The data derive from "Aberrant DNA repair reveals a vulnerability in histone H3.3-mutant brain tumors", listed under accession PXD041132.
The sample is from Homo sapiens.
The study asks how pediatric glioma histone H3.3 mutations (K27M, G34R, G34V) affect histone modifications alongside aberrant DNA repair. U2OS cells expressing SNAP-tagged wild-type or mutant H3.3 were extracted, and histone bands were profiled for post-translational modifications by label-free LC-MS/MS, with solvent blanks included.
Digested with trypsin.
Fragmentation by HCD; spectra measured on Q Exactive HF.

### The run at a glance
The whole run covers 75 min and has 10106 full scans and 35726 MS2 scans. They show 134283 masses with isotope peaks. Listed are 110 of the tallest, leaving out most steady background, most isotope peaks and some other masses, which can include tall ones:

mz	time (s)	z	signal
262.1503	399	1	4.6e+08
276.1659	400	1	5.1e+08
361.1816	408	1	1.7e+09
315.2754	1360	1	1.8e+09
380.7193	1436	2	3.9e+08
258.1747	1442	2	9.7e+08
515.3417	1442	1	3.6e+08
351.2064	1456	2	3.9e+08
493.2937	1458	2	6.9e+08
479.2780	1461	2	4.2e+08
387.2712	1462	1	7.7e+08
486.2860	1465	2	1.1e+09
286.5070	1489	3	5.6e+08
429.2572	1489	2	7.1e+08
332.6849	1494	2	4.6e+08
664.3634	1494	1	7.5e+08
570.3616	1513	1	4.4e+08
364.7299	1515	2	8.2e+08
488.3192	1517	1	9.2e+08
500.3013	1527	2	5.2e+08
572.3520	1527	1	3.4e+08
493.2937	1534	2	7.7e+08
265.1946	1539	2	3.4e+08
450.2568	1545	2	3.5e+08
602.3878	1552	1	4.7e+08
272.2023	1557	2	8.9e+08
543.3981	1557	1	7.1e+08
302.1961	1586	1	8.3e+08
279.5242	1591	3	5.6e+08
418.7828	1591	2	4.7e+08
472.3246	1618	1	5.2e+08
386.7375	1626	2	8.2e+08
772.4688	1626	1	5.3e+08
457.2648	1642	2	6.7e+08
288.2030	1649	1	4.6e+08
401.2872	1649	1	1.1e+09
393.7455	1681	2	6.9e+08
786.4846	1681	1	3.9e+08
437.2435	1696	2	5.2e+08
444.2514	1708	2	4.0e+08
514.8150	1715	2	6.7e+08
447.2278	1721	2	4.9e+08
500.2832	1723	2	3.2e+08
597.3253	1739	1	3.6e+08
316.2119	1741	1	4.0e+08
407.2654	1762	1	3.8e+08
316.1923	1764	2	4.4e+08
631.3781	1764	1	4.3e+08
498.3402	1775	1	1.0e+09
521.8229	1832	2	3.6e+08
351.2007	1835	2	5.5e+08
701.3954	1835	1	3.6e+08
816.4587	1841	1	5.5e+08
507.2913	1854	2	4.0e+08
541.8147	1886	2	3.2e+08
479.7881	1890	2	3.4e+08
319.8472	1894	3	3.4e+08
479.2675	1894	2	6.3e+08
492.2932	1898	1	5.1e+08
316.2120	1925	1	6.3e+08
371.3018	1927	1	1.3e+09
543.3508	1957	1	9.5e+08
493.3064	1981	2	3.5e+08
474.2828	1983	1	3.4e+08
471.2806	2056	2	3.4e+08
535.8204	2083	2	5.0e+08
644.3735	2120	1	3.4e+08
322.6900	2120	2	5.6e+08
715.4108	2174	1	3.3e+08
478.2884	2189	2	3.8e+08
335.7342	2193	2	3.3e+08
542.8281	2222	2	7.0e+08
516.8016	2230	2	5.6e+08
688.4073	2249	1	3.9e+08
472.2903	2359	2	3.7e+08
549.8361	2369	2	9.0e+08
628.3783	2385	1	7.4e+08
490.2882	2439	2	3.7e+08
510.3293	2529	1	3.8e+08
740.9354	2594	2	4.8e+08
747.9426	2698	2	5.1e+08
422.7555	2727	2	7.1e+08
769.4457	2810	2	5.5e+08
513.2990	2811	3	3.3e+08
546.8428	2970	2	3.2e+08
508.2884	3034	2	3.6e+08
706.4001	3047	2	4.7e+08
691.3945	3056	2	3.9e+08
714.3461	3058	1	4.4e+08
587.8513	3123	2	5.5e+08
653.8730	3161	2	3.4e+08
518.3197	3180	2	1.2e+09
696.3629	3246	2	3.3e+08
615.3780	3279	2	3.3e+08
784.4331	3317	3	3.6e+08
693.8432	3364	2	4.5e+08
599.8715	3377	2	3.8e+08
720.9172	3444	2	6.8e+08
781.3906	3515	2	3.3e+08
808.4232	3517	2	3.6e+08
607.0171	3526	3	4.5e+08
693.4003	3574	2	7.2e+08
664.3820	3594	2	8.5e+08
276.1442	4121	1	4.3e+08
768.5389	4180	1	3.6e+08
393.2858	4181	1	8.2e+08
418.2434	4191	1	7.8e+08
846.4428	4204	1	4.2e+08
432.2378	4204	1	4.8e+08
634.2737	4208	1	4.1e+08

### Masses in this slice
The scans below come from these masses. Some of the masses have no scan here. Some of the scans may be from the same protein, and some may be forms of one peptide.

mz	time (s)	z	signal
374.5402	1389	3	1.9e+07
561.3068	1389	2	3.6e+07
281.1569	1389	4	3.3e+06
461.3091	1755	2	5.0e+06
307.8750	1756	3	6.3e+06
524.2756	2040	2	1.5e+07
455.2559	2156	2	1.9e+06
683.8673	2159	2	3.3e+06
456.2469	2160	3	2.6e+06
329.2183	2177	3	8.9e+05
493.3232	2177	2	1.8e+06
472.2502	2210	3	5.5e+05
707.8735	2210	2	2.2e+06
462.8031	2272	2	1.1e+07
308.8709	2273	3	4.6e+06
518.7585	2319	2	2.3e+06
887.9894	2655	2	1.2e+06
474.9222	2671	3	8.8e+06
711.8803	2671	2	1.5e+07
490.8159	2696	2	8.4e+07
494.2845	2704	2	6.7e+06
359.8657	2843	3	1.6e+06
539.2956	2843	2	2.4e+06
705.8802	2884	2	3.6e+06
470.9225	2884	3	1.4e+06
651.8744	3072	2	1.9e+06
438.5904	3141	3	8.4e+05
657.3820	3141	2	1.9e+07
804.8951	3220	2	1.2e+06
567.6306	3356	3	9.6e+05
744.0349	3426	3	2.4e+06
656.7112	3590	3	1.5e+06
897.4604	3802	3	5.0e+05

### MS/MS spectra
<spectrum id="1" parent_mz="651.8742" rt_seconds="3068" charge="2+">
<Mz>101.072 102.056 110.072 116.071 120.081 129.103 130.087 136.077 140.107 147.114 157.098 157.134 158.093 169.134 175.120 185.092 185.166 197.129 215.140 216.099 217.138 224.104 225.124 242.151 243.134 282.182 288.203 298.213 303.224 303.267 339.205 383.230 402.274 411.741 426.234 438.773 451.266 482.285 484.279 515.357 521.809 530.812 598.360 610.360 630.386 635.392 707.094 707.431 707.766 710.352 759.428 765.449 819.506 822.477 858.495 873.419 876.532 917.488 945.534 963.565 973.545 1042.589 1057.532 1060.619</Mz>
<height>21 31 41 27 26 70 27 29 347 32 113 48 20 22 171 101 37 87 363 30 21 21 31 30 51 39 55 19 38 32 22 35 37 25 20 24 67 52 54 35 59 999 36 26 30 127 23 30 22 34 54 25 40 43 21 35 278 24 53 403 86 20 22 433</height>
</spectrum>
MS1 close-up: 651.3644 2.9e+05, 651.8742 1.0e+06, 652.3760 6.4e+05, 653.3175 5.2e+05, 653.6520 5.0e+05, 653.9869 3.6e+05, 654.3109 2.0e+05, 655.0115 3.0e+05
Marked peaks:
y1+ 175.120
y2+ 288.203
y3+ 451.266
y4+ 635.392
y5+ 819.506
y6+ 876.532
y6++ 438.773
y7+ 963.565
y7++ 482.285
y8+ 1060.619
y8++ 530.812
b2+ 243.134
y1-NH3+ 158.093
y8-H2O++ 521.809
b2-H2O+ 225.124
a1+ 102.056
a2+ 215.140
internal-PS-CO 157.098
internal-PS 185.092
internal-GK(+56.03) 242.151
internal-PSGK(+56.03) 426.234
internal-PSGK(+56.03)K(+56.03) 610.360
imm Y 136.077
Top hit: ELPSGK(+56.03)K(+56.03)YLR
Assignment confidence: 90%
Alternative assignments: none
From: Peroxiredoxin-6 (PRDX6, P30041)

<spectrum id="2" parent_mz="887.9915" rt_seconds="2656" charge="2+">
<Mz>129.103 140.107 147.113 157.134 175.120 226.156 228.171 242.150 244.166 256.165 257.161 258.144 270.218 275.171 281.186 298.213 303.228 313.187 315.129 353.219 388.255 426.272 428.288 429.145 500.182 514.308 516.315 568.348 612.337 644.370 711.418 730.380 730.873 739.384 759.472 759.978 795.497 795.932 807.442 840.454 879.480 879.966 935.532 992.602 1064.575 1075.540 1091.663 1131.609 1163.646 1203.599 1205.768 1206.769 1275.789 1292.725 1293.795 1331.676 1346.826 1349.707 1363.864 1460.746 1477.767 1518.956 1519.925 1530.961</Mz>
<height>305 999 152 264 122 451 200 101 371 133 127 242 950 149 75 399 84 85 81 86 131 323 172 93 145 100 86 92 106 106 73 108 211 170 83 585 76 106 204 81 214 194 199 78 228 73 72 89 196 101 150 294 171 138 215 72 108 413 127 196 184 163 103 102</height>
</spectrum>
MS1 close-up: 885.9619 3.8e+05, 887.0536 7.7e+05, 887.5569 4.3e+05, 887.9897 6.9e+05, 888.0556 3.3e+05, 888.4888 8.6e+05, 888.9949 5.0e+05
Marked peaks:
y1+ 147.113
y2+ 275.171
y3+ 388.255
y4+ 516.315
y5+ 644.370
y6+ 807.442
y7+ 935.532
y8+ 1064.575
y9+ 1163.646
y11+ 1349.707
y12+ 1477.767
y12++ 739.384
y13++ 795.932
b2+ 298.213
b3+ 426.272
b5+ 612.337
b7+ 840.454
b9+ 1131.609
y1-H2O+ 129.103
y2-H2O+ 257.161
y2-NH3+ 258.144
y12-NH3+ 1460.746
y12-H2O++ 730.380
y12-NH3++ 730.873
b2-NH3+ 281.186
a1+ 157.134
a2+ 270.218
p-NH3++ 879.480
internal-LQ 242.150
internal-QGE 315.129
Top hit: K(+56.03)LQGEVEKYQQLQK
Assignment confidence: 90%
Alternative assignments: none
From: Prefoldin subunit 6 (PFDN6, O15212)

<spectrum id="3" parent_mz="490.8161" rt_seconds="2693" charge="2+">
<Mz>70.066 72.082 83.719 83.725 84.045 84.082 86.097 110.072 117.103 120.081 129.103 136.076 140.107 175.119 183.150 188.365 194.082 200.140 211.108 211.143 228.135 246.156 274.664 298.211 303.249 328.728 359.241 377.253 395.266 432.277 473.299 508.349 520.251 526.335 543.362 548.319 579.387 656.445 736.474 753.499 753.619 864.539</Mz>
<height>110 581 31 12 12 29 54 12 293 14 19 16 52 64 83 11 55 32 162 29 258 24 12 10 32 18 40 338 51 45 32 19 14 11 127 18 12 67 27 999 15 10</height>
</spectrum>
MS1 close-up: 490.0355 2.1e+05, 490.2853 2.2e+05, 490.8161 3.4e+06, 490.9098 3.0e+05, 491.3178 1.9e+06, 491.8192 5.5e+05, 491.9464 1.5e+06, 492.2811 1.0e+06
Marked peaks:
y1+ 175.119
y2+ 246.156
y3+ 359.241
y4+ 543.362
y5+ 656.445
y5++ 328.728
y6+ 753.499
y6++ 377.253
b2+ 228.135
y4-NH3+ 526.335
y6-NH3+ 736.474
y7-NH3+ 864.539
b2-NH3+ 211.108
a2+ 200.140
internal-PI-CO 183.150
internal-PI 211.143
internal-IK(+56.03) 298.211
internal-PIK(+56.03) 395.266
internal-PIK(+56.03)L 508.349
internal-PIK(+56.03)LA 579.387
imm P 70.066
imm V 72.082
imm Q-NH3 84.045
imm L/I 86.097
Top hit: VQPIK(+56.03)LAR
Assignment confidence: 90%
Alternative assignments: none
From: Small ribosomal subunit protein eS28 (RPS28, P62857)

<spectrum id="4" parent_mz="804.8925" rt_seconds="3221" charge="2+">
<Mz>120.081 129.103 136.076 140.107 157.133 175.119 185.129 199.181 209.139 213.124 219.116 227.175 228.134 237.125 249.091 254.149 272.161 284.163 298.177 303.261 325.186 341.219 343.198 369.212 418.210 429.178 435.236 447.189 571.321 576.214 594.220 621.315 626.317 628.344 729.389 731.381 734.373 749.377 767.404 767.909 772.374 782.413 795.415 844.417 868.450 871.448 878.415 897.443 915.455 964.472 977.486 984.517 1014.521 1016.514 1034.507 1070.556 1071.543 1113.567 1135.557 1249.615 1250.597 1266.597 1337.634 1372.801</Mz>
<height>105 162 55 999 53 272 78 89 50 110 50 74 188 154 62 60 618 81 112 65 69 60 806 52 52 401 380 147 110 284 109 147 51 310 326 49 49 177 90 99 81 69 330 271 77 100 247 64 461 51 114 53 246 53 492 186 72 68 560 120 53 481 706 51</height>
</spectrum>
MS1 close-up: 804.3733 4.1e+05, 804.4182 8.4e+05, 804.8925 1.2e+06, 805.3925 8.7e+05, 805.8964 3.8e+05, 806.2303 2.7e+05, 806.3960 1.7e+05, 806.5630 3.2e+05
Marked peaks:
y1+ 175.119
y3+ 435.236
y4+ 621.315
y5+ 749.377
y6+ 878.415
y7+ 977.486
y8+ 1034.507
y9+ 1135.557
y10+ 1266.597
y11+ 1337.634
b2+ 272.161
b3+ 343.198
b7+ 731.381
y3-NH3+ 418.210
b2-H2O+ 254.149
b3-H2O+ 325.186
imm Y 136.076
Top hit: SK(+56.03)AMTGVEQWPYR
Assignment confidence: 90%
Alternative assignments: none
From: T-complex protein 1 subunit gamma (CCT3, P49368)

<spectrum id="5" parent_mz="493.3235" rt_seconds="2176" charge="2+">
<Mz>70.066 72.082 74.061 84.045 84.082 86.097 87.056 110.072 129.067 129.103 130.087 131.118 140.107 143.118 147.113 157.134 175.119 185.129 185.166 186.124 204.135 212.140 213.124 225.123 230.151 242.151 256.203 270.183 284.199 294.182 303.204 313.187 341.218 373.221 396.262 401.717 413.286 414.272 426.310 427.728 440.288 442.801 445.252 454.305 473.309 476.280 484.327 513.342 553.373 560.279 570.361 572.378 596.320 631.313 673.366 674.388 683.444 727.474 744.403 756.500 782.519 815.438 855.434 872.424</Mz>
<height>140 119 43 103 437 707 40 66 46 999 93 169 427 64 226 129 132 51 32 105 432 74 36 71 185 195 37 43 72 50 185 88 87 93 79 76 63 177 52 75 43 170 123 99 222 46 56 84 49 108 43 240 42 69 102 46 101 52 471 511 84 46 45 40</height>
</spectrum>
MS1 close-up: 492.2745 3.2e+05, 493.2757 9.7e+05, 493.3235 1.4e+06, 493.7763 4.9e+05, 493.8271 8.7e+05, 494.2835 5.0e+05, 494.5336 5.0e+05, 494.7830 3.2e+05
Marked peaks:
y1+ 147.113
y2+ 204.135
y3+ 303.204
y5+ 473.309
y6+ 572.378
y7+ 756.500
y8++ 442.801
b2+ 230.151
b3+ 414.272
b4+ 513.342
b5+ 570.361
b6+ 683.444
b7+ 782.519
y1-H2O+ 129.103
y1-NH3+ 130.087
y2-H2O+ 186.124
b2-H2O+ 212.140
b2-NH3+ 213.124
b3-H2O+ 396.262
a1+ 74.061
internal-K(+56.03)V-CO 256.203
internal-VGI 270.183
internal-K(+56.03)V 284.199
internal-K(+56.03)VG 341.218
internal-K(+56.03)VGI 454.305
imm V 72.082
imm K-NH3 84.082
imm L/I 86.097
Top hit: TKK(+56.03)VGIVGK
Assignment confidence: 90%
Alternative assignments: none
From: Large ribosomal subunit protein eL43 (RPL37A, P61513)

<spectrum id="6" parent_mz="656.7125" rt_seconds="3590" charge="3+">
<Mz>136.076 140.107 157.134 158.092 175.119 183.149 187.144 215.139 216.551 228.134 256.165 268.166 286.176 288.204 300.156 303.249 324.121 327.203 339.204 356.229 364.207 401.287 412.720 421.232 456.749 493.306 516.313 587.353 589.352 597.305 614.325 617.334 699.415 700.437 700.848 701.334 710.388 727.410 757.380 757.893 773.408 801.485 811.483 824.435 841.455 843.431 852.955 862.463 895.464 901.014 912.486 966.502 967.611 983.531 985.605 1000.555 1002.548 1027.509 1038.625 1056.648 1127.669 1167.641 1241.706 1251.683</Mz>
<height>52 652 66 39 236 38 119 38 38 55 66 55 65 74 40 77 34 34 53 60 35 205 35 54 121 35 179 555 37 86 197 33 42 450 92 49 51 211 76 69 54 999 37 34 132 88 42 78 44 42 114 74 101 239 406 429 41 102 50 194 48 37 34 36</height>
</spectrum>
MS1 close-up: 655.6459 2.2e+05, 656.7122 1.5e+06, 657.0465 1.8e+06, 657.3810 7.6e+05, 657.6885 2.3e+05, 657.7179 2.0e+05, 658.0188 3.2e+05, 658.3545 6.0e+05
Marked peaks:
y1+ 175.119
y2+ 288.204
y3+ 401.287
y4+ 516.313
y5+ 587.353
y6+ 700.437
y7+ 801.485
y8+ 985.605
y8++ 493.306
y9+ 1056.648
y10+ 1127.669
b3+ 356.229
b6+ 614.325
b7+ 727.410
b7++ 364.207
b8+ 841.455
b8++ 421.232
b9+ 912.486
b9++ 456.749
b10+ 983.531
b11+ 1167.641
y1-NH3+ 158.092
y9-H2O+ 1038.625
y16-NH3++ 862.463
b3-NH3+ 339.204
b6-NH3+ 597.305
b7-NH3+ 710.388
b8-NH3+ 824.435
b8-NH3++ 412.720
b9-NH3+ 895.464
b10-NH3+ 966.502
b12-NH3+ 1251.683
a7+ 699.415
internal-TI-CO 187.144
internal-TI 215.139
internal-VQ 228.134
internal-AK(+56.03) 256.165
internal-K(+56.03)T-H2O 268.166
internal-K(+56.03)T 286.176
internal-IAD 300.156
internal-AAK(+56.03) 327.203
Top hit: KVQSGNINAAK(+56.03)TIADIIR
Assignment confidence: 90%
Alternative assignments: none
From: T-complex protein 1 subunit gamma (CCT3, P49368)

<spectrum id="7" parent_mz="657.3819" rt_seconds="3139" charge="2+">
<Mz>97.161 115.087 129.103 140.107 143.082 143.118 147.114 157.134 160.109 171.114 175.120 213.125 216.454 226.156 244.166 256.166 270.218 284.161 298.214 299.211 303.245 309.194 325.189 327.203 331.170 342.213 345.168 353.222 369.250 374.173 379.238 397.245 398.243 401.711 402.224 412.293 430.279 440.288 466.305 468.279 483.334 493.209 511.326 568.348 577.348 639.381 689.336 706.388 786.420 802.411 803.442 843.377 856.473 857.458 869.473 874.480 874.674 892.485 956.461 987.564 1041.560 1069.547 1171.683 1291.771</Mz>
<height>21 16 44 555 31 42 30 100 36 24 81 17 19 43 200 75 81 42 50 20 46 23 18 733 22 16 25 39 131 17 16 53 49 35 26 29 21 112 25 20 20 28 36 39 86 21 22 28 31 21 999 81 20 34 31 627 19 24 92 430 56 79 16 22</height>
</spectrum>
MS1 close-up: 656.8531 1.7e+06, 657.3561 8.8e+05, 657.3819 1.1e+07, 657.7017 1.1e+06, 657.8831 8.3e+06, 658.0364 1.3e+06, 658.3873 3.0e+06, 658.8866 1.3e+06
Marked peaks:
y1+ 175.120
y3+ 430.279
y4+ 577.348
y5+ 706.388
y6+ 803.442
y6++ 402.224
y7+ 874.480
y8+ 987.564
y9+ 1171.683
b2+ 143.082
b3+ 327.203
b4+ 440.288
b5+ 511.326
b5++ 256.166
y2-NH3+ 342.213
y6-NH3+ 786.420
y7-H2O+ 856.473
y7-NH3+ 857.458
b3-H2O+ 309.194
a2+ 115.087
a3+ 299.211
a4+ 412.293
a5+ 483.334
internal-K(+56.03)L-CO 270.218
internal-K(+56.03)L 298.214
internal-AK(+56.03)L 369.250
internal-PEF 374.173
internal-K(+56.03)LAP 466.305
Top hit: AAK(+56.03)LAPEFAK(+56.03)R
Assignment confidence: 90%
Alternative assignments: none
From: Peroxiredoxin-6 (PRDX6, P30041)

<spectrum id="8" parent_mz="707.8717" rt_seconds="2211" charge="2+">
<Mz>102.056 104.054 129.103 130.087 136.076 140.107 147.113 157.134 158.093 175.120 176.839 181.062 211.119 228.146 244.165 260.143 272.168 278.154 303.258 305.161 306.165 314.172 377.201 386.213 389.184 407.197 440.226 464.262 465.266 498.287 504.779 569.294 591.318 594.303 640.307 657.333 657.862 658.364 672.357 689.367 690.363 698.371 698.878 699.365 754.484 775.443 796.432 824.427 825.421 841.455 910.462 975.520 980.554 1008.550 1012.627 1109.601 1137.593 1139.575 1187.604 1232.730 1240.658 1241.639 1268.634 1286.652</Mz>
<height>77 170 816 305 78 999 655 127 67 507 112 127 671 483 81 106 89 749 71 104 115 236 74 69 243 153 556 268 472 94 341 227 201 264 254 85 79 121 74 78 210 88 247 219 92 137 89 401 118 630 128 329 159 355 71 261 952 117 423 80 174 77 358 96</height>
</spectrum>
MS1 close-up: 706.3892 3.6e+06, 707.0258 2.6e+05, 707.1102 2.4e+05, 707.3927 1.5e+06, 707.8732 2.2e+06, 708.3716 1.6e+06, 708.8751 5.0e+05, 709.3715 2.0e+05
Marked peaks:
y1+ 147.113
y2+ 278.154
y3+ 407.197
y4+ 591.318
y5+ 775.443
y7+ 975.520
y9+ 1187.604
y9++ 594.303
y10++ 672.357
b2+ 228.146
b4+ 440.226
b6+ 640.307
b7+ 824.427
b8+ 1008.550
b8++ 504.779
b9+ 1137.593
b9++ 569.294
b10+ 1268.634
y1-H2O+ 129.103
y1-NH3+ 130.087
y2-H2O+ 260.143
y3-H2O+ 389.184
b2-NH3+ 211.119
a7+ 796.432
a8+ 980.554
a9+ 1109.601
p-NH3++ 699.365
internal-EK(+56.03) 314.172
imm E 102.056
imm M 104.054
Top hit: ARPDAEK(+56.03)K(+56.03)EMK
Assignment confidence: 90%
Alternative assignments: none
From: Actin-related protein 2/3 complex subunit 2 (ARPC2, O15144)

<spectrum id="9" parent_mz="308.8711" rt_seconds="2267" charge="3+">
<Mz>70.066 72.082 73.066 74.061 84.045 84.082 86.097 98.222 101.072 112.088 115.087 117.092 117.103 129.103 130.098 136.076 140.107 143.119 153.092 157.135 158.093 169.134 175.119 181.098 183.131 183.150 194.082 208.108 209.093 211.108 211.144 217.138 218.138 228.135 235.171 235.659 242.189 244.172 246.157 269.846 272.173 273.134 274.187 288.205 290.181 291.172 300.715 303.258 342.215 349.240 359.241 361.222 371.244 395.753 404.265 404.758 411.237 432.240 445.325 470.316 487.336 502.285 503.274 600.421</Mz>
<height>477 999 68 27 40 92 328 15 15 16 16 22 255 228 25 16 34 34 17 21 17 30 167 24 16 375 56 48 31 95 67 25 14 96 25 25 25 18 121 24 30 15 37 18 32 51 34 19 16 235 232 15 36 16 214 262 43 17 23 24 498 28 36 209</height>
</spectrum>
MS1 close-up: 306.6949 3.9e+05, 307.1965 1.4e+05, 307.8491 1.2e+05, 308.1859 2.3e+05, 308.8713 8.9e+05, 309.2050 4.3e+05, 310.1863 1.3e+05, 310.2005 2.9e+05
Compared with scan 3, this peptide measures about 56.03 Da lighter. Shared peaks include scan 3's b2+, y1+, y2+ and y3+. Shifted by that mass, divided by the ion's charge: that scan's y4+ to 487.336, y5+ to 600.421, y5++ to 300.715, y6++ to 349.240.
Marked peaks:
y1+ 175.119
y2+ 246.157
y3+ 359.241
y4+ 487.336
y4++ 244.172
y5+ 600.421
y5++ 300.715
y6++ 349.240
b2+ 228.135
y1-NH3+ 158.093
y3-NH3+ 342.215
y4-NH3++ 235.659
y7-NH3++ 404.758
b2-NH3+ 211.108
internal-PI-CO 183.150
internal-PI 211.144
internal-IK 242.189
imm P 70.066
imm V 72.082
imm Q-NH3 84.045
imm K-NH3 84.082
imm L/I 86.097
imm Q 101.072
imm R-NH3 112.088
Top hit: VQPIKLAR
Assignment confidence: 99%
Alternative assignments: none
From: Small ribosomal subunit protein eS28 (RPS28, P62857)

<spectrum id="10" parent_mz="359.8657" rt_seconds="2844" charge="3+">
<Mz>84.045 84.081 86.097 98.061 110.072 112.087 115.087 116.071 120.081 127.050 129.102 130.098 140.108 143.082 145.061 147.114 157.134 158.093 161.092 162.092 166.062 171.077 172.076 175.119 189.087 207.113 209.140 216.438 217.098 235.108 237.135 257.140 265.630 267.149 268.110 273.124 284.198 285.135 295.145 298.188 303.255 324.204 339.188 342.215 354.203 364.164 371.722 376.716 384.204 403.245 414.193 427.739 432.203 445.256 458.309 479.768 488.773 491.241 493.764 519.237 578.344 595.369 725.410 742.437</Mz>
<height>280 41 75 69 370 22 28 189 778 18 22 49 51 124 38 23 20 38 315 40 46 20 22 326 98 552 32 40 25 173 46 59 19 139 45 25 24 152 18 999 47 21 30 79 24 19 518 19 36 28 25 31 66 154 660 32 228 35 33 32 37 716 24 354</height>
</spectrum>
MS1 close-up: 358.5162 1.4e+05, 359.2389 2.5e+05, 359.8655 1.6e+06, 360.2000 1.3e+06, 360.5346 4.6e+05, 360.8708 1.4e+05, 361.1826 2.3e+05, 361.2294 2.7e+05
Marked peaks:
y1+ 175.119
y3+ 458.309
y4+ 595.369
y4++ 298.188
y5+ 742.437
y5++ 371.722
y6++ 445.256
y7++ 488.773
b2+ 189.087
y1-NH3+ 158.093
y2-NH3+ 342.215
y4-NH3+ 578.344
y5-NH3+ 725.410
y7-H2O++ 479.768
b2-H2O+ 171.077
a2+ 161.092
internal-SF-CO 207.113
internal-HV-CO 209.140
internal-SF-H2O 217.098
internal-SF 235.108
internal-HV 237.135
internal-FH-CO 257.140
internal-FF-CO 267.149
internal-VK(+56.03) 284.198
internal-FH 285.135
internal-FF 295.145
internal-FHV 384.204
internal-FFH 432.203
internal-SFFH 519.237
imm H 110.072
imm R-NH3 112.087
imm F 120.081
Top hit: TSFFHVK(+56.03)R
Assignment confidence: 90%
Alternative assignments: none
From: AP-2 complex subunit mu (AP2M1, Q96CW1)

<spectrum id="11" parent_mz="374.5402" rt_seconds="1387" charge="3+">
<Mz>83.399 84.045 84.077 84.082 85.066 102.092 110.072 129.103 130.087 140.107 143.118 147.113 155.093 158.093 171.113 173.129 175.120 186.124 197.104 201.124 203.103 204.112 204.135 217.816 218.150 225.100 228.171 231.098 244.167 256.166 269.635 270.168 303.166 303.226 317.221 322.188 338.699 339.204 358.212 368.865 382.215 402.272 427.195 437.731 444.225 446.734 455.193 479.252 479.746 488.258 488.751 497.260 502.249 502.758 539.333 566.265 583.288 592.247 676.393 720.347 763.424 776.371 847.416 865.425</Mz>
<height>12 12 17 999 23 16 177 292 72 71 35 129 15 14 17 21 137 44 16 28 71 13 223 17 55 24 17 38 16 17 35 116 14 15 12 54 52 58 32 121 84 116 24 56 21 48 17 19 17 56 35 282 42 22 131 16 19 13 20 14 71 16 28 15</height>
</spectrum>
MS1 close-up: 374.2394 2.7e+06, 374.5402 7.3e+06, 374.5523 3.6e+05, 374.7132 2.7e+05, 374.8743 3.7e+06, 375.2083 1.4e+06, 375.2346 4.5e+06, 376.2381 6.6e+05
Marked peaks:
y1+ 147.113
y2+ 218.150
y3+ 402.272
y4+ 539.333
y4++ 270.168
y5+ 676.393
y5++ 338.699
y6+ 763.424
y6++ 382.215
y7++ 446.734
y8++ 497.260
b5+ 583.288
b6+ 720.347
b8++ 488.258
y1-H2O+ 129.103
y1-NH3+ 130.087
y2-NH3+ 201.124
y7-H2O++ 437.731
y8-NH3++ 488.751
b5-NH3+ 566.265
b7-NH3++ 444.225
b8-H2O++ 479.252
b8-NH3++ 479.746
p-NH3+++ 368.865
internal-SH-CO 197.104
internal-TE-CO 203.103
internal-SH 225.100
internal-K(+56.03)A-CO 228.171
internal-TE 231.098
internal-K(+56.03)A 256.166
internal-HK(+56.03) 322.188
internal-TESH 455.193
imm E-H2O 84.045
imm K-NH3 84.082
imm H 110.072
Top hit: KTESHHK(+56.03)AK
Assignment confidence: 90%
Alternative assignments: none
From: Histone H2A type 1-D (H2AC7, P20671) (or a close relative)

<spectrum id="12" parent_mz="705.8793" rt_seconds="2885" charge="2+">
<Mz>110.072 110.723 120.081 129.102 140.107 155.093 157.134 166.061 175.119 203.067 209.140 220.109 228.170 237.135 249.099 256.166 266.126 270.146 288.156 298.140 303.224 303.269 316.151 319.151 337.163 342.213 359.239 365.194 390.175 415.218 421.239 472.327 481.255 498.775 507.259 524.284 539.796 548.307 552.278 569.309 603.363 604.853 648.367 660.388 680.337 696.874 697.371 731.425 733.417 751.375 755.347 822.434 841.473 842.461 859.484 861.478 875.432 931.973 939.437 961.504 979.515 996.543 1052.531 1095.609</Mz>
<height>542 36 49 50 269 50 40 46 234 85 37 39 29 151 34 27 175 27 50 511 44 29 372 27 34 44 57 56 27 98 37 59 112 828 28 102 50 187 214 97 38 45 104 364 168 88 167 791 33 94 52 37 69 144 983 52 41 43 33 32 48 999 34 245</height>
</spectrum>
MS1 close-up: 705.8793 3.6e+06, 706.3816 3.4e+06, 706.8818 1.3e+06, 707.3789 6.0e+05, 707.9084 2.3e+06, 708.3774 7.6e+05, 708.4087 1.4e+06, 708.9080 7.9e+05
Marked peaks:
y1+ 175.119
y2+ 359.239
y3+ 472.327
y4+ 603.363
y5+ 660.388
y6+ 731.425
y7+ 859.484
y8+ 996.543
y8++ 498.775
y9+ 1095.609
y9++ 548.307
y10++ 604.853
y11++ 648.367
b2+ 203.067
b3+ 316.151
b4+ 415.218
b5+ 552.278
b6+ 680.337
b7+ 751.375
b9+ 939.437
y2-NH3+ 342.213
y7-NH3+ 842.461
y8-NH3+ 979.515
y9-NH3++ 539.796
b3-H2O+ 298.140
a3+ 288.156
a5+ 524.284
p-H2O++ 696.874
p-NH3++ 697.371
internal-VH-CO 209.140
internal-VH 237.135
internal-HQ 266.126
internal-HQA 337.163
internal-VHQ 365.194
imm H 110.072
Top hit: DSIVHQAGMLK(+56.03)R
Assignment confidence: 90%
Alternative assignments: none
From: Actin-related protein 2/3 complex subunit 2 (ARPC2, O15144)

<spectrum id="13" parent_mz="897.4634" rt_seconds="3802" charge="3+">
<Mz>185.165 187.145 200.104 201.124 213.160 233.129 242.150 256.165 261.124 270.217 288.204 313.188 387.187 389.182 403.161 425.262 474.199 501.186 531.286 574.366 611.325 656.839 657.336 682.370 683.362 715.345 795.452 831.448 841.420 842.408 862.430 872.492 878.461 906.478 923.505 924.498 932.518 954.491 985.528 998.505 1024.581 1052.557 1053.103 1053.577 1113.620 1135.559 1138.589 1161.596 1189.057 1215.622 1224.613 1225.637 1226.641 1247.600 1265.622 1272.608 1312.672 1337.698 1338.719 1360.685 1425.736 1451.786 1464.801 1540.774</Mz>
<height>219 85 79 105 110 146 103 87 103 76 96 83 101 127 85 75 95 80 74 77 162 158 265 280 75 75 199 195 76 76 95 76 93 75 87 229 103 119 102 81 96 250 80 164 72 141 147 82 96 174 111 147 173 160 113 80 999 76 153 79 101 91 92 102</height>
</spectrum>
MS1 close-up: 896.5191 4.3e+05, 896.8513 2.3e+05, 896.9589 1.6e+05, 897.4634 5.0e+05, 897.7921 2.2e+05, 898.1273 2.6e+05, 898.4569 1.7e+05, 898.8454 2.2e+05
Marked peaks:
y2+ 288.204
y3+ 425.262
y5+ 611.325
y6+ 682.370
y7+ 795.452
y8+ 924.498
y9+ 1052.557
y10+ 1215.622
y11+ 1312.672
y11++ 656.839
y12+ 1425.736
y13+ 1540.774
y16++ 906.478
b2+ 200.104
b12+ 1265.622
b4-NH3+ 403.161
b5-NH3+ 474.199
b6-H2O+ 657.336
b7-NH3+ 715.345
b8-NH3+ 862.430
b10-H2O++ 531.286
b12-H2O+ 1247.600
b13-H2O+ 1360.685
internal-SL 201.124
internal-PY-CO 233.129
internal-K(+56.03)G 242.150
internal-AK(+56.03) 256.165
internal-PY 261.124
internal-GAK(+56.03) 313.188
internal-SLAD 387.187
internal-PYQ 389.182
Top hit: QAYGAK(+56.03)GFSLADIPYQEIAGEHLR
Assignment confidence: 90%
Alternative assignments: none
From: Glypican-6 (GPC6, Q9Y625)

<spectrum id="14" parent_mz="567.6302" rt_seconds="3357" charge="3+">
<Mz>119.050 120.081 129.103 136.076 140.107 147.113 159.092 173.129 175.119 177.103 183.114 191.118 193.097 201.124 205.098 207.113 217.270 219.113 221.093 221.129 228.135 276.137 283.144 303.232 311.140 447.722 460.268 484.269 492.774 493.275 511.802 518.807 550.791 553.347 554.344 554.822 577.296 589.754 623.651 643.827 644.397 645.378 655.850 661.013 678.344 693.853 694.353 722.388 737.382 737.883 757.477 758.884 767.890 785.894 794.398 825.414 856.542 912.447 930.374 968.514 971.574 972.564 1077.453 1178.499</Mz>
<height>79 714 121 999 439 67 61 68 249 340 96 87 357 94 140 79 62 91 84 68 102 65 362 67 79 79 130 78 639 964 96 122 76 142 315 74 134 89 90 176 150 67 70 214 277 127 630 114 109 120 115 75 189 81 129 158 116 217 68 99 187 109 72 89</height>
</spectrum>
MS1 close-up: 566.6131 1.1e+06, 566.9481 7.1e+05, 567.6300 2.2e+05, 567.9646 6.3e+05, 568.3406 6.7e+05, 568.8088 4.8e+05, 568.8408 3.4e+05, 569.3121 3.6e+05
Marked peaks:
y1+ 175.119
y3+ 460.268
y4+ 644.397
y5+ 757.477
y6+ 856.542
y7+ 971.574
y8++ 554.822
y10++ 655.850
y11++ 737.382
y12++ 794.398
b2+ 228.135
y12-NH3++ 785.894
imm Y 136.076
imm W 159.092
y11++ 13C 737.883
Top hit: LNYSDHDVIK(+56.03)WVR
Assignment confidence: 90%
Alternative assignments: none
From: AP-2 complex subunit mu (AP2M1, Q96CW1)

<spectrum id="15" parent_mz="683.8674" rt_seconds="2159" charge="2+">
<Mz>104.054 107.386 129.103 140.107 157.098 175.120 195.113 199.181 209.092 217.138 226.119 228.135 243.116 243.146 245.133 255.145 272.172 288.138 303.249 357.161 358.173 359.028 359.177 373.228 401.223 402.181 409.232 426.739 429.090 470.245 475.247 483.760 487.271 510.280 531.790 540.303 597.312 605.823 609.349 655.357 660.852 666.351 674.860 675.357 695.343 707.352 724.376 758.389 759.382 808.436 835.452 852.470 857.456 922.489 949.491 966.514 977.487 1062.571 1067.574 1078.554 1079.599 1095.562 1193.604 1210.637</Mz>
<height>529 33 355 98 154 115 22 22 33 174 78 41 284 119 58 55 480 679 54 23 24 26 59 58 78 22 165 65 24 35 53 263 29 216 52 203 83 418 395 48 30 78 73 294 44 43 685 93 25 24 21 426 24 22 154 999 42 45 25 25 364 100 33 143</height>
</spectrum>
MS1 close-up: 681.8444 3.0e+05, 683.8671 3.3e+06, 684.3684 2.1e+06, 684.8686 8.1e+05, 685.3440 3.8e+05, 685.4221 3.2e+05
Marked peaks:
y1+ 175.120
y2+ 272.172
y3+ 409.232
y4+ 510.280
y5+ 609.349
y6+ 724.376
y7+ 852.470
y7++ 426.739
y8+ 966.514
y8++ 483.760
y9+ 1079.599
y9++ 540.303
y10+ 1210.637
y10++ 605.823
y11++ 655.357
b2+ 157.098
b3+ 288.138
b4+ 401.223
b7+ 758.389
b8+ 857.456
b10+ 1095.562
y2-NH3+ 255.145
y6-NH3+ 707.352
y7-NH3+ 835.452
y8-NH3+ 949.491
y8-NH3++ 475.247
y9-NH3+ 1062.571
y9-NH3++ 531.790
y10-NH3+ 1193.604
y10-NH3++ 597.312
a2+ 129.103
a4+ 373.228
a10+ 1067.574
p-H2O++ 674.860
p-NH3++ 675.357
internal-MI-CO 217.138
internal-IN 228.135
internal-NK 243.146
internal-MI 245.133
internal-NKD 358.173
internal-MIN 359.177
internal-MINK 487.271
imm M 104.054
Top hit: GVMINKDVTHPR
Assignment confidence: 99%
Alternative assignments: none
From: T-complex protein 1 subunit gamma (CCT3, P49368)

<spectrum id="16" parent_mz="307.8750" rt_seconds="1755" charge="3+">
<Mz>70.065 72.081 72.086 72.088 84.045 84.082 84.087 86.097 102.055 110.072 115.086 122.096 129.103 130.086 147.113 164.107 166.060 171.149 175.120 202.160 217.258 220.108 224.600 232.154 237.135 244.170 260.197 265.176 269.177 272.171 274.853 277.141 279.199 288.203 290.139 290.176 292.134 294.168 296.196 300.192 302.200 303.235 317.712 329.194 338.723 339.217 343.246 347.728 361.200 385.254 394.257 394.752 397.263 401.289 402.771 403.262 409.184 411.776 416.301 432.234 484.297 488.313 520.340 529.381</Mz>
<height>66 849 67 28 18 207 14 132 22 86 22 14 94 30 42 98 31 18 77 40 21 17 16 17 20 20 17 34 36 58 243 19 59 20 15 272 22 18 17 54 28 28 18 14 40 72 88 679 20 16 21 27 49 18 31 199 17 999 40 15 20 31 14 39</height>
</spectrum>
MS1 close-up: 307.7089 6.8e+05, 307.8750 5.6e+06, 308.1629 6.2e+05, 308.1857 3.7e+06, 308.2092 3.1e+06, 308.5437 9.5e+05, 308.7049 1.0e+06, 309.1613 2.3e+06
Marked peaks:
y1+ 147.113
y3+ 416.301
y4+ 529.381
y5++ 343.246
y6++ 411.776
y6+++ 274.853
b2+ 237.135
y1-H2O+ 129.103
y1-NH3+ 130.086
y6-NH3++ 403.262
b4-H2O+ 488.313
p-NH3+++ 302.200
internal-HR 294.168
internal-HRLL 520.340
imm V 72.081
imm K-NH3 84.082
imm L/I 86.097
imm H 110.072
Top hit: VHRLLRK
Assignment confidence: 95%
Alternative assignments: none
From: Histone H2A type 1-D (H2AC7, P20671) (or a close relative)

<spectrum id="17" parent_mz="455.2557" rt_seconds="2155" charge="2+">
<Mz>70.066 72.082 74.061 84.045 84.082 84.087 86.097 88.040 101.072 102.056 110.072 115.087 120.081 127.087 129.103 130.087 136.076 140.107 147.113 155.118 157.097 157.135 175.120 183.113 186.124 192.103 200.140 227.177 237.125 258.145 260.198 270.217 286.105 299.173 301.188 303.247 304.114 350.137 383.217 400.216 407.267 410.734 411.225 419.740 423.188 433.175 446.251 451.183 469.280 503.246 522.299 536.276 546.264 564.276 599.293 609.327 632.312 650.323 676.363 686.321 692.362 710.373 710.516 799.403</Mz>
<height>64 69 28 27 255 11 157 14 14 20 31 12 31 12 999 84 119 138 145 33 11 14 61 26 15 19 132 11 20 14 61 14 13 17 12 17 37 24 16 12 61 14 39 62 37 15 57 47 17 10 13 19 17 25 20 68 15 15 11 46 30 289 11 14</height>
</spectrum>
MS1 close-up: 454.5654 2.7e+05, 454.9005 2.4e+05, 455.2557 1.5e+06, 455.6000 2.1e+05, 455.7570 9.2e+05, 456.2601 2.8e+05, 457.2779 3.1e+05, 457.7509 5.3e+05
Marked peaks:
y1+ 147.113
y2+ 260.198
y3+ 407.267
y4+ 522.299
y5+ 609.327
y6+ 710.373
y7++ 419.740
b2+ 200.140
b3+ 301.188
b5+ 503.246
b6+ 650.323
y1-H2O+ 129.103
y1-NH3+ 130.087
y6-H2O+ 692.362
y7-H2O++ 410.734
y7-NH3++ 411.225
b2-NH3+ 183.113
b6-H2O+ 632.312
p-H2O++ 446.251
internal-TSD-H2O 286.105
internal-TSD 304.114
internal-SDF 350.137
internal-TSDF 451.183
imm T 74.061
imm K-NH3 84.082
imm L/I 86.097
imm D 88.040
imm F 120.081
Top hit: AKTSDFLK
Assignment confidence: 99%
Alternative assignments: none
From: Actin-related protein 2/3 complex subunit 2 (ARPC2, O15144)

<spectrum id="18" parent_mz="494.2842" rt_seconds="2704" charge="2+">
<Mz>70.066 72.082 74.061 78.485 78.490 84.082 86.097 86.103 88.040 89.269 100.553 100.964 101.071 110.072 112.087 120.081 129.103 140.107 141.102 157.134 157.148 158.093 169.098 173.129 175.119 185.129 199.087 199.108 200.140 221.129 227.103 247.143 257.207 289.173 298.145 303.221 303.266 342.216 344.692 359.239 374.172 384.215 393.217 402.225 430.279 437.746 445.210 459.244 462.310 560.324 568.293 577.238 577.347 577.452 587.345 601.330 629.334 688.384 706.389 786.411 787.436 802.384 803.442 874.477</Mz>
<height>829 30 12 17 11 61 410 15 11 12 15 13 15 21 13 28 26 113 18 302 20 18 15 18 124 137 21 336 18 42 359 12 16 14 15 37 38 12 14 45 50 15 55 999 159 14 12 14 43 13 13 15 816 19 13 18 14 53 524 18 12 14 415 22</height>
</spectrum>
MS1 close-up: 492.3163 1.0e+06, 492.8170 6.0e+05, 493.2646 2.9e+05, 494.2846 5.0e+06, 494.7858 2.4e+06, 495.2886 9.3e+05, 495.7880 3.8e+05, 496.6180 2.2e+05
Compared with scan 7, the neutral mass is about 326.20 Da lighter. The peaks in common include that scan's y1+, y3+, y4+, y5+, y6+, y6++ and y7+. Shifted by that mass: that scan's b5+ to 185.129 (b2+ here).
Marked peaks:
y1+ 175.119
y2+ 359.239
y3+ 430.279
y4+ 577.347
y4++ 289.173
y5+ 706.389
y6+ 803.442
y6++ 402.225
y7+ 874.477
y7++ 437.746
b2+ 185.129
b6+ 629.334
y1-NH3+ 158.093
y2-NH3+ 342.216
y4-NH3+ 560.324
y5-H2O+ 688.384
y5-H2O++ 344.692
y6-NH3+ 786.411
b4-H2O+ 393.217
a2+ 157.134
internal-AP-CO 141.102
internal-AP 169.098
internal-PE-CO 199.108
internal-PE 227.103
internal-PEF 374.172
internal-APEF 445.210
imm P 70.066
imm L/I 86.097
imm R-NH3 112.087
imm F 120.081
Top hit: LAPEFAK(+56.03)R
Assignment confidence: 90%
Alternative assignments: none
From: Peroxiredoxin-6 (PRDX6, P30041)

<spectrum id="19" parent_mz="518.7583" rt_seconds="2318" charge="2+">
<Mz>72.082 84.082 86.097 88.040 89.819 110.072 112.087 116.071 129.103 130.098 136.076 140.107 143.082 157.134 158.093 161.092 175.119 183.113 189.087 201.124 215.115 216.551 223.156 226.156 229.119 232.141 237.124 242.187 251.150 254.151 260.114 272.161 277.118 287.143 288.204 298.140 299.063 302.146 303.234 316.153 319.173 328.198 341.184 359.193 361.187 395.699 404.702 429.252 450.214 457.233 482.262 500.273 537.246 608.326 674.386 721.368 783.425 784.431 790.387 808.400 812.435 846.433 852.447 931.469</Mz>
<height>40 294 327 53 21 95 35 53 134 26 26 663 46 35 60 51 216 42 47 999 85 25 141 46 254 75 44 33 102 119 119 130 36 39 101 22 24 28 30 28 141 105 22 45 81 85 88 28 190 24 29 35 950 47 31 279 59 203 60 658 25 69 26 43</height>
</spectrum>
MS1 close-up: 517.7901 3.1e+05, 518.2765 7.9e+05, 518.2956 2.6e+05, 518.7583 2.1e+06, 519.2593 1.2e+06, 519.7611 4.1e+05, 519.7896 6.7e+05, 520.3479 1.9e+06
Marked peaks:
y1+ 175.119
y2+ 232.141
y3+ 319.173
y4+ 450.214
y5+ 537.246
y6+ 721.368
y6++ 361.187
y7+ 808.400
y7++ 404.702
b2+ 229.119
b3+ 316.153
b4+ 500.273
y1-NH3+ 158.093
y2-NH3+ 215.115
y3-NH3+ 302.146
y7-H2O+ 790.387
y7-H2O++ 395.699
b3-H2O+ 298.140
b4-H2O+ 482.262
a1+ 88.040
a2+ 201.124
internal-SK(+56.03)-H2O 254.151
internal-SK(+56.03) 272.161
internal-SK(+56.03)S-H2O 341.184
internal-SK(+56.03)S 359.193
imm L/I 86.097
imm R-NH3 112.087
Top hit: DLSK(+56.03)SMSGR
Assignment confidence: 90%
Alternative assignments: none
From: Prefoldin subunit 6 (PFDN6, O15212)

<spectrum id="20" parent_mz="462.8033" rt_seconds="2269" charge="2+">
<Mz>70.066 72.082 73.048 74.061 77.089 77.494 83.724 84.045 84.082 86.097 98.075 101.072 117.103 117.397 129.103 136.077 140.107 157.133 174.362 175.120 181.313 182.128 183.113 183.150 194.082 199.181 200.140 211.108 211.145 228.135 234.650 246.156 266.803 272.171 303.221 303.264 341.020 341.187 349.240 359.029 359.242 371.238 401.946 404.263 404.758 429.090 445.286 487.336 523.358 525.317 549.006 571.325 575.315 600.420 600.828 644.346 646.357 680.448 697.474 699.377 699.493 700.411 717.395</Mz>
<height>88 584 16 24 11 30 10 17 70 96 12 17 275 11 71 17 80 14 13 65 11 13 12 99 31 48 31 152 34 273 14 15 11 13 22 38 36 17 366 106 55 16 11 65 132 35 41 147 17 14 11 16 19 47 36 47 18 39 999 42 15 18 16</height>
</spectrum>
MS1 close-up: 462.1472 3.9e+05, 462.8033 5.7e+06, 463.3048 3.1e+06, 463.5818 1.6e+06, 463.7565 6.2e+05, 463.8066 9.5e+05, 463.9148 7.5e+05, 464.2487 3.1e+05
The same neutral mass as scan 9, in a different charge state and at about the same time. The peaks in common include scan 9's b2+, y1+, y2+, y3+, y4+, y5+ and y6++.
Marked peaks:
y1+ 175.120
y2+ 246.156
y3+ 359.242
y4+ 487.336
y5+ 600.420
y6+ 697.474
y6++ 349.240
b2+ 228.135
y6-NH3+ 680.448
y7-NH3++ 404.758
b2-NH3+ 211.108
a2+ 200.140
internal-PI-CO 183.150
internal-PI 211.145
internal-PIKLA 523.358
imm P 70.066
imm V 72.082
imm Q-NH3 84.045
imm K-NH3 84.082
imm L/I 86.097
imm Q 101.072
Top hit: VQPIKLAR
Assignment confidence: 99%
Alternative assignments: none
From: Small ribosomal subunit protein eS28 (RPS28, P62857)

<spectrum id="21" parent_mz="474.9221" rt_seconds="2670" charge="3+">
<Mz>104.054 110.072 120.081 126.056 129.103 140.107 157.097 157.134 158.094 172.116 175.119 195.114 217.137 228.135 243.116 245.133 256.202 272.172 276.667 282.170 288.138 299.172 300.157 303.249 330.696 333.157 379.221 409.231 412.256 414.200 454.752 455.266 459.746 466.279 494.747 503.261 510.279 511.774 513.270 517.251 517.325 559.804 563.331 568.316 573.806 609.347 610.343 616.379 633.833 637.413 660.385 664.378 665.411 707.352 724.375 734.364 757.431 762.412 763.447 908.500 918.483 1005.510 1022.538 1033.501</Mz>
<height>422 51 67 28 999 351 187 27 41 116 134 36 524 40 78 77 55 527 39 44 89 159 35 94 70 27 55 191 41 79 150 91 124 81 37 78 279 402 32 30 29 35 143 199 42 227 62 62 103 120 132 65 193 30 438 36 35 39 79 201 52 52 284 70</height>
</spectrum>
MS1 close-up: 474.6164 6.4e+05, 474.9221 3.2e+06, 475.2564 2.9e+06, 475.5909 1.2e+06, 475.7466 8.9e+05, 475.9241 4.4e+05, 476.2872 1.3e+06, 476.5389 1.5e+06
Against scan 15, the neutral mass is about 56.02 Da heavier. Recurring here: that scan's b2+, b3+, y1+, y2+, y3+, y4+, y5+ and y6+. Moved by the same mass, divided by the ion's charge: scan 15's y7+ to 908.500, y7++ to 454.752, y8+ to 1022.538, y8++ to 511.774, y9++ to 568.316.
Marked peaks:
y1+ 175.119
y2+ 272.172
y3+ 409.231
y4+ 510.279
y5+ 609.347
y6+ 724.375
y7+ 908.500
y7++ 454.752
y8+ 1022.538
y8++ 511.774
y9++ 568.316
y10++ 633.833
b2+ 157.097
b3+ 288.138
y1-NH3+ 158.094
y6-NH3+ 707.352
y8-NH3+ 1005.510
y8-NH3++ 503.261
y9-NH3++ 559.804
a2+ 129.103
internal-MI-CO 217.137
internal-IN 228.135
internal-MI 245.133
internal-NK(+56.03) 299.172
internal-K(+56.03)D 300.157
internal-INK(+56.03) 412.256
internal-NK(+56.03)D 414.200
internal-NK(+56.03)DV 513.270
imm M 104.054
imm H 110.072
Top hit: GVMINK(+56.03)DVTHPR
Assignment confidence: 90%
Alternative assignments: none
From: T-complex protein 1 subunit gamma (CCT3, P49368)

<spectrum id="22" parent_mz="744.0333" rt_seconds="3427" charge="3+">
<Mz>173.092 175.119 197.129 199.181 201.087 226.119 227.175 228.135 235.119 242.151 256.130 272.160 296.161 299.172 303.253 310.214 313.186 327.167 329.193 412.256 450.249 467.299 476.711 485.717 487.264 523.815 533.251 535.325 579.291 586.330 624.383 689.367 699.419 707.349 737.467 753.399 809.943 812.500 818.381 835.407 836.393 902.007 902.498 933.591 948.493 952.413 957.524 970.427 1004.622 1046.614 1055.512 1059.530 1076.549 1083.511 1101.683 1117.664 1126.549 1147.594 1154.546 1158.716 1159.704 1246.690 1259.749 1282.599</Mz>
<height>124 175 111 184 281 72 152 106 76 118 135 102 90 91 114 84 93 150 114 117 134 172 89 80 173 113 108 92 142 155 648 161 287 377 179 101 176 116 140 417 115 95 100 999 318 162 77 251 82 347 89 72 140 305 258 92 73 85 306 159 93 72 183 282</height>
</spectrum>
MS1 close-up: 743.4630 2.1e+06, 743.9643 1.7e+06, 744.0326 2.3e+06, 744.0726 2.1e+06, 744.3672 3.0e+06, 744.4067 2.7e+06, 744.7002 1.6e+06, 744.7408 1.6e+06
Marked peaks:
y1+ 175.119
y3+ 450.249
y4+ 579.291
y5+ 707.349
y6+ 835.407
y7+ 948.493
y8+ 1076.549
y9+ 1147.594
b8+ 970.427
b8++ 485.717
b9+ 1083.511
b10+ 1154.546
b11+ 1282.599
y6-NH3+ 818.381
y8-NH3+ 1059.530
b8-H2O+ 952.413
b8-H2O++ 476.711
b9-H2O++ 533.251
a9+ 1055.512
a10+ 1126.549
internal-LAQ 313.186
Top hit: (-17.03)-QSEQQRETLAQLQQEFQR
Assignment confidence: 99%
Alternative assignments: none
From: Prefoldin subunit 6 (PFDN6, O15212)
Probable second peptide in the scan: IITGPAPVLPPAALR, 2+, precursor 743.46. Ions: b2+ 227.175, y6+ 624.383, y7+ 737.467, y9+ 933.591, y11+ 1101.683, y13+ 1259.749

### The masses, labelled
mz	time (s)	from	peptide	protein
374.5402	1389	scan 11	KTESHHK(+56.03)AK	H2AC7 (or a close relative)
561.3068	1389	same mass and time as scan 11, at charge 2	KTESHHK(+56.03)AK	H2AC7 (or a close relative)
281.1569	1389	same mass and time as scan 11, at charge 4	KTESHHK(+56.03)AK	H2AC7 (or a close relative)
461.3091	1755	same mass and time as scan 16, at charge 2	VHRLLRK	H2AC7 (or a close relative)
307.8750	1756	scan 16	VHRLLRK	H2AC7 (or a close relative)
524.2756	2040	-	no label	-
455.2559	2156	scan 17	AKTSDFLK	ARPC2
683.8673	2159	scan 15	GVMINKDVTHPR	CCT3
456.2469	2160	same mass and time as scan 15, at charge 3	GVMINKDVTHPR	CCT3
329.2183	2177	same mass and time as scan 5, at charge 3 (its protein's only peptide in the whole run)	TKK(+56.03)VGIVGK	RPL37A (rests on one peptide)
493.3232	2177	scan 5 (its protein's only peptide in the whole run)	TKK(+56.03)VGIVGK	RPL37A (rests on one peptide)
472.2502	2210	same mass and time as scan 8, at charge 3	ARPDAEK(+56.03)K(+56.03)EMK	ARPC2
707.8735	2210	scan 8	ARPDAEK(+56.03)K(+56.03)EMK	ARPC2
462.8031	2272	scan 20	VQPIKLAR	RPS28
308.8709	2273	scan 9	VQPIKLAR	RPS28
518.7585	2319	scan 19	DLSK(+56.03)SMSGR	PFDN6
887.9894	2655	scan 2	K(+56.03)LQGEVEKYQQLQK	PFDN6
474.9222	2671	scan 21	GVMINK(+56.03)DVTHPR	CCT3
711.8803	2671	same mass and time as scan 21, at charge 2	GVMINK(+56.03)DVTHPR	CCT3
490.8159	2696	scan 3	VQPIK(+56.03)LAR	RPS28
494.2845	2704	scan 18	LAPEFAK(+56.03)R	PRDX6
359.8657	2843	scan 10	TSFFHVK(+56.03)R	AP2M1
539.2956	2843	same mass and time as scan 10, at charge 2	TSFFHVK(+56.03)R	AP2M1
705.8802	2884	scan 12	DSIVHQAGMLK(+56.03)R	ARPC2
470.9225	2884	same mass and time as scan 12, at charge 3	DSIVHQAGMLK(+56.03)R	ARPC2
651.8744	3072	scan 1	ELPSGK(+56.03)K(+56.03)YLR	PRDX6
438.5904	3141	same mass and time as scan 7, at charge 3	AAK(+56.03)LAPEFAK(+56.03)R	PRDX6
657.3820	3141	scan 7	AAK(+56.03)LAPEFAK(+56.03)R	PRDX6
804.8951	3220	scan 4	SK(+56.03)AMTGVEQWPYR	CCT3
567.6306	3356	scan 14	LNYSDHDVIK(+56.03)WVR	AP2M1
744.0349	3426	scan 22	(-17.03)-QSEQQRETLAQLQQEFQR	PFDN6
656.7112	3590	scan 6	KVQSGNINAAK(+56.03)TIADIIR	CCT3
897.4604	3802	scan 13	QAYGAK(+56.03)GFSLADIPYQEIAGEHLR	GPC6

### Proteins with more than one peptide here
- Scans 1, 7 and 18: 3 peptides of Peroxiredoxin-6 (PRDX6, P30041). These scans cover residues 54-64 and 210-219 of its 224 residues.
- Scans 2, 19 and 22: 3 peptides of Prefoldin subunit 6 (PFDN6, O15212). These scans cover residues 8-30 and 100-117 of its 129 residues.
- Scans 4, 6, 15 and 21: 3 peptides of T-complex protein 1 subunit gamma (CCT3, P49368). These scans cover residues 21-38, 217-228 and 426-438 of its 545 residues.
- Scans 8, 12 and 17: 3 peptides of Actin-related protein 2/3 complex subunit 2 (ARPC2, O15144). These scans cover residues 107-118, 268-275 and 280-290 of its 300 residues.
- Scans 10 and 14: 2 peptides of AP-2 complex subunit mu (AP2M1, Q96CW1). These scans cover residues 53-60 and 411-423 of its 435 residues.
- Scans 11 and 16: 2 peptides of Histone H2A type 1-D (H2AC7, P20671). These scans cover residues 31-37 and 120-128 of its 130 residues. Each could also come from a close relative.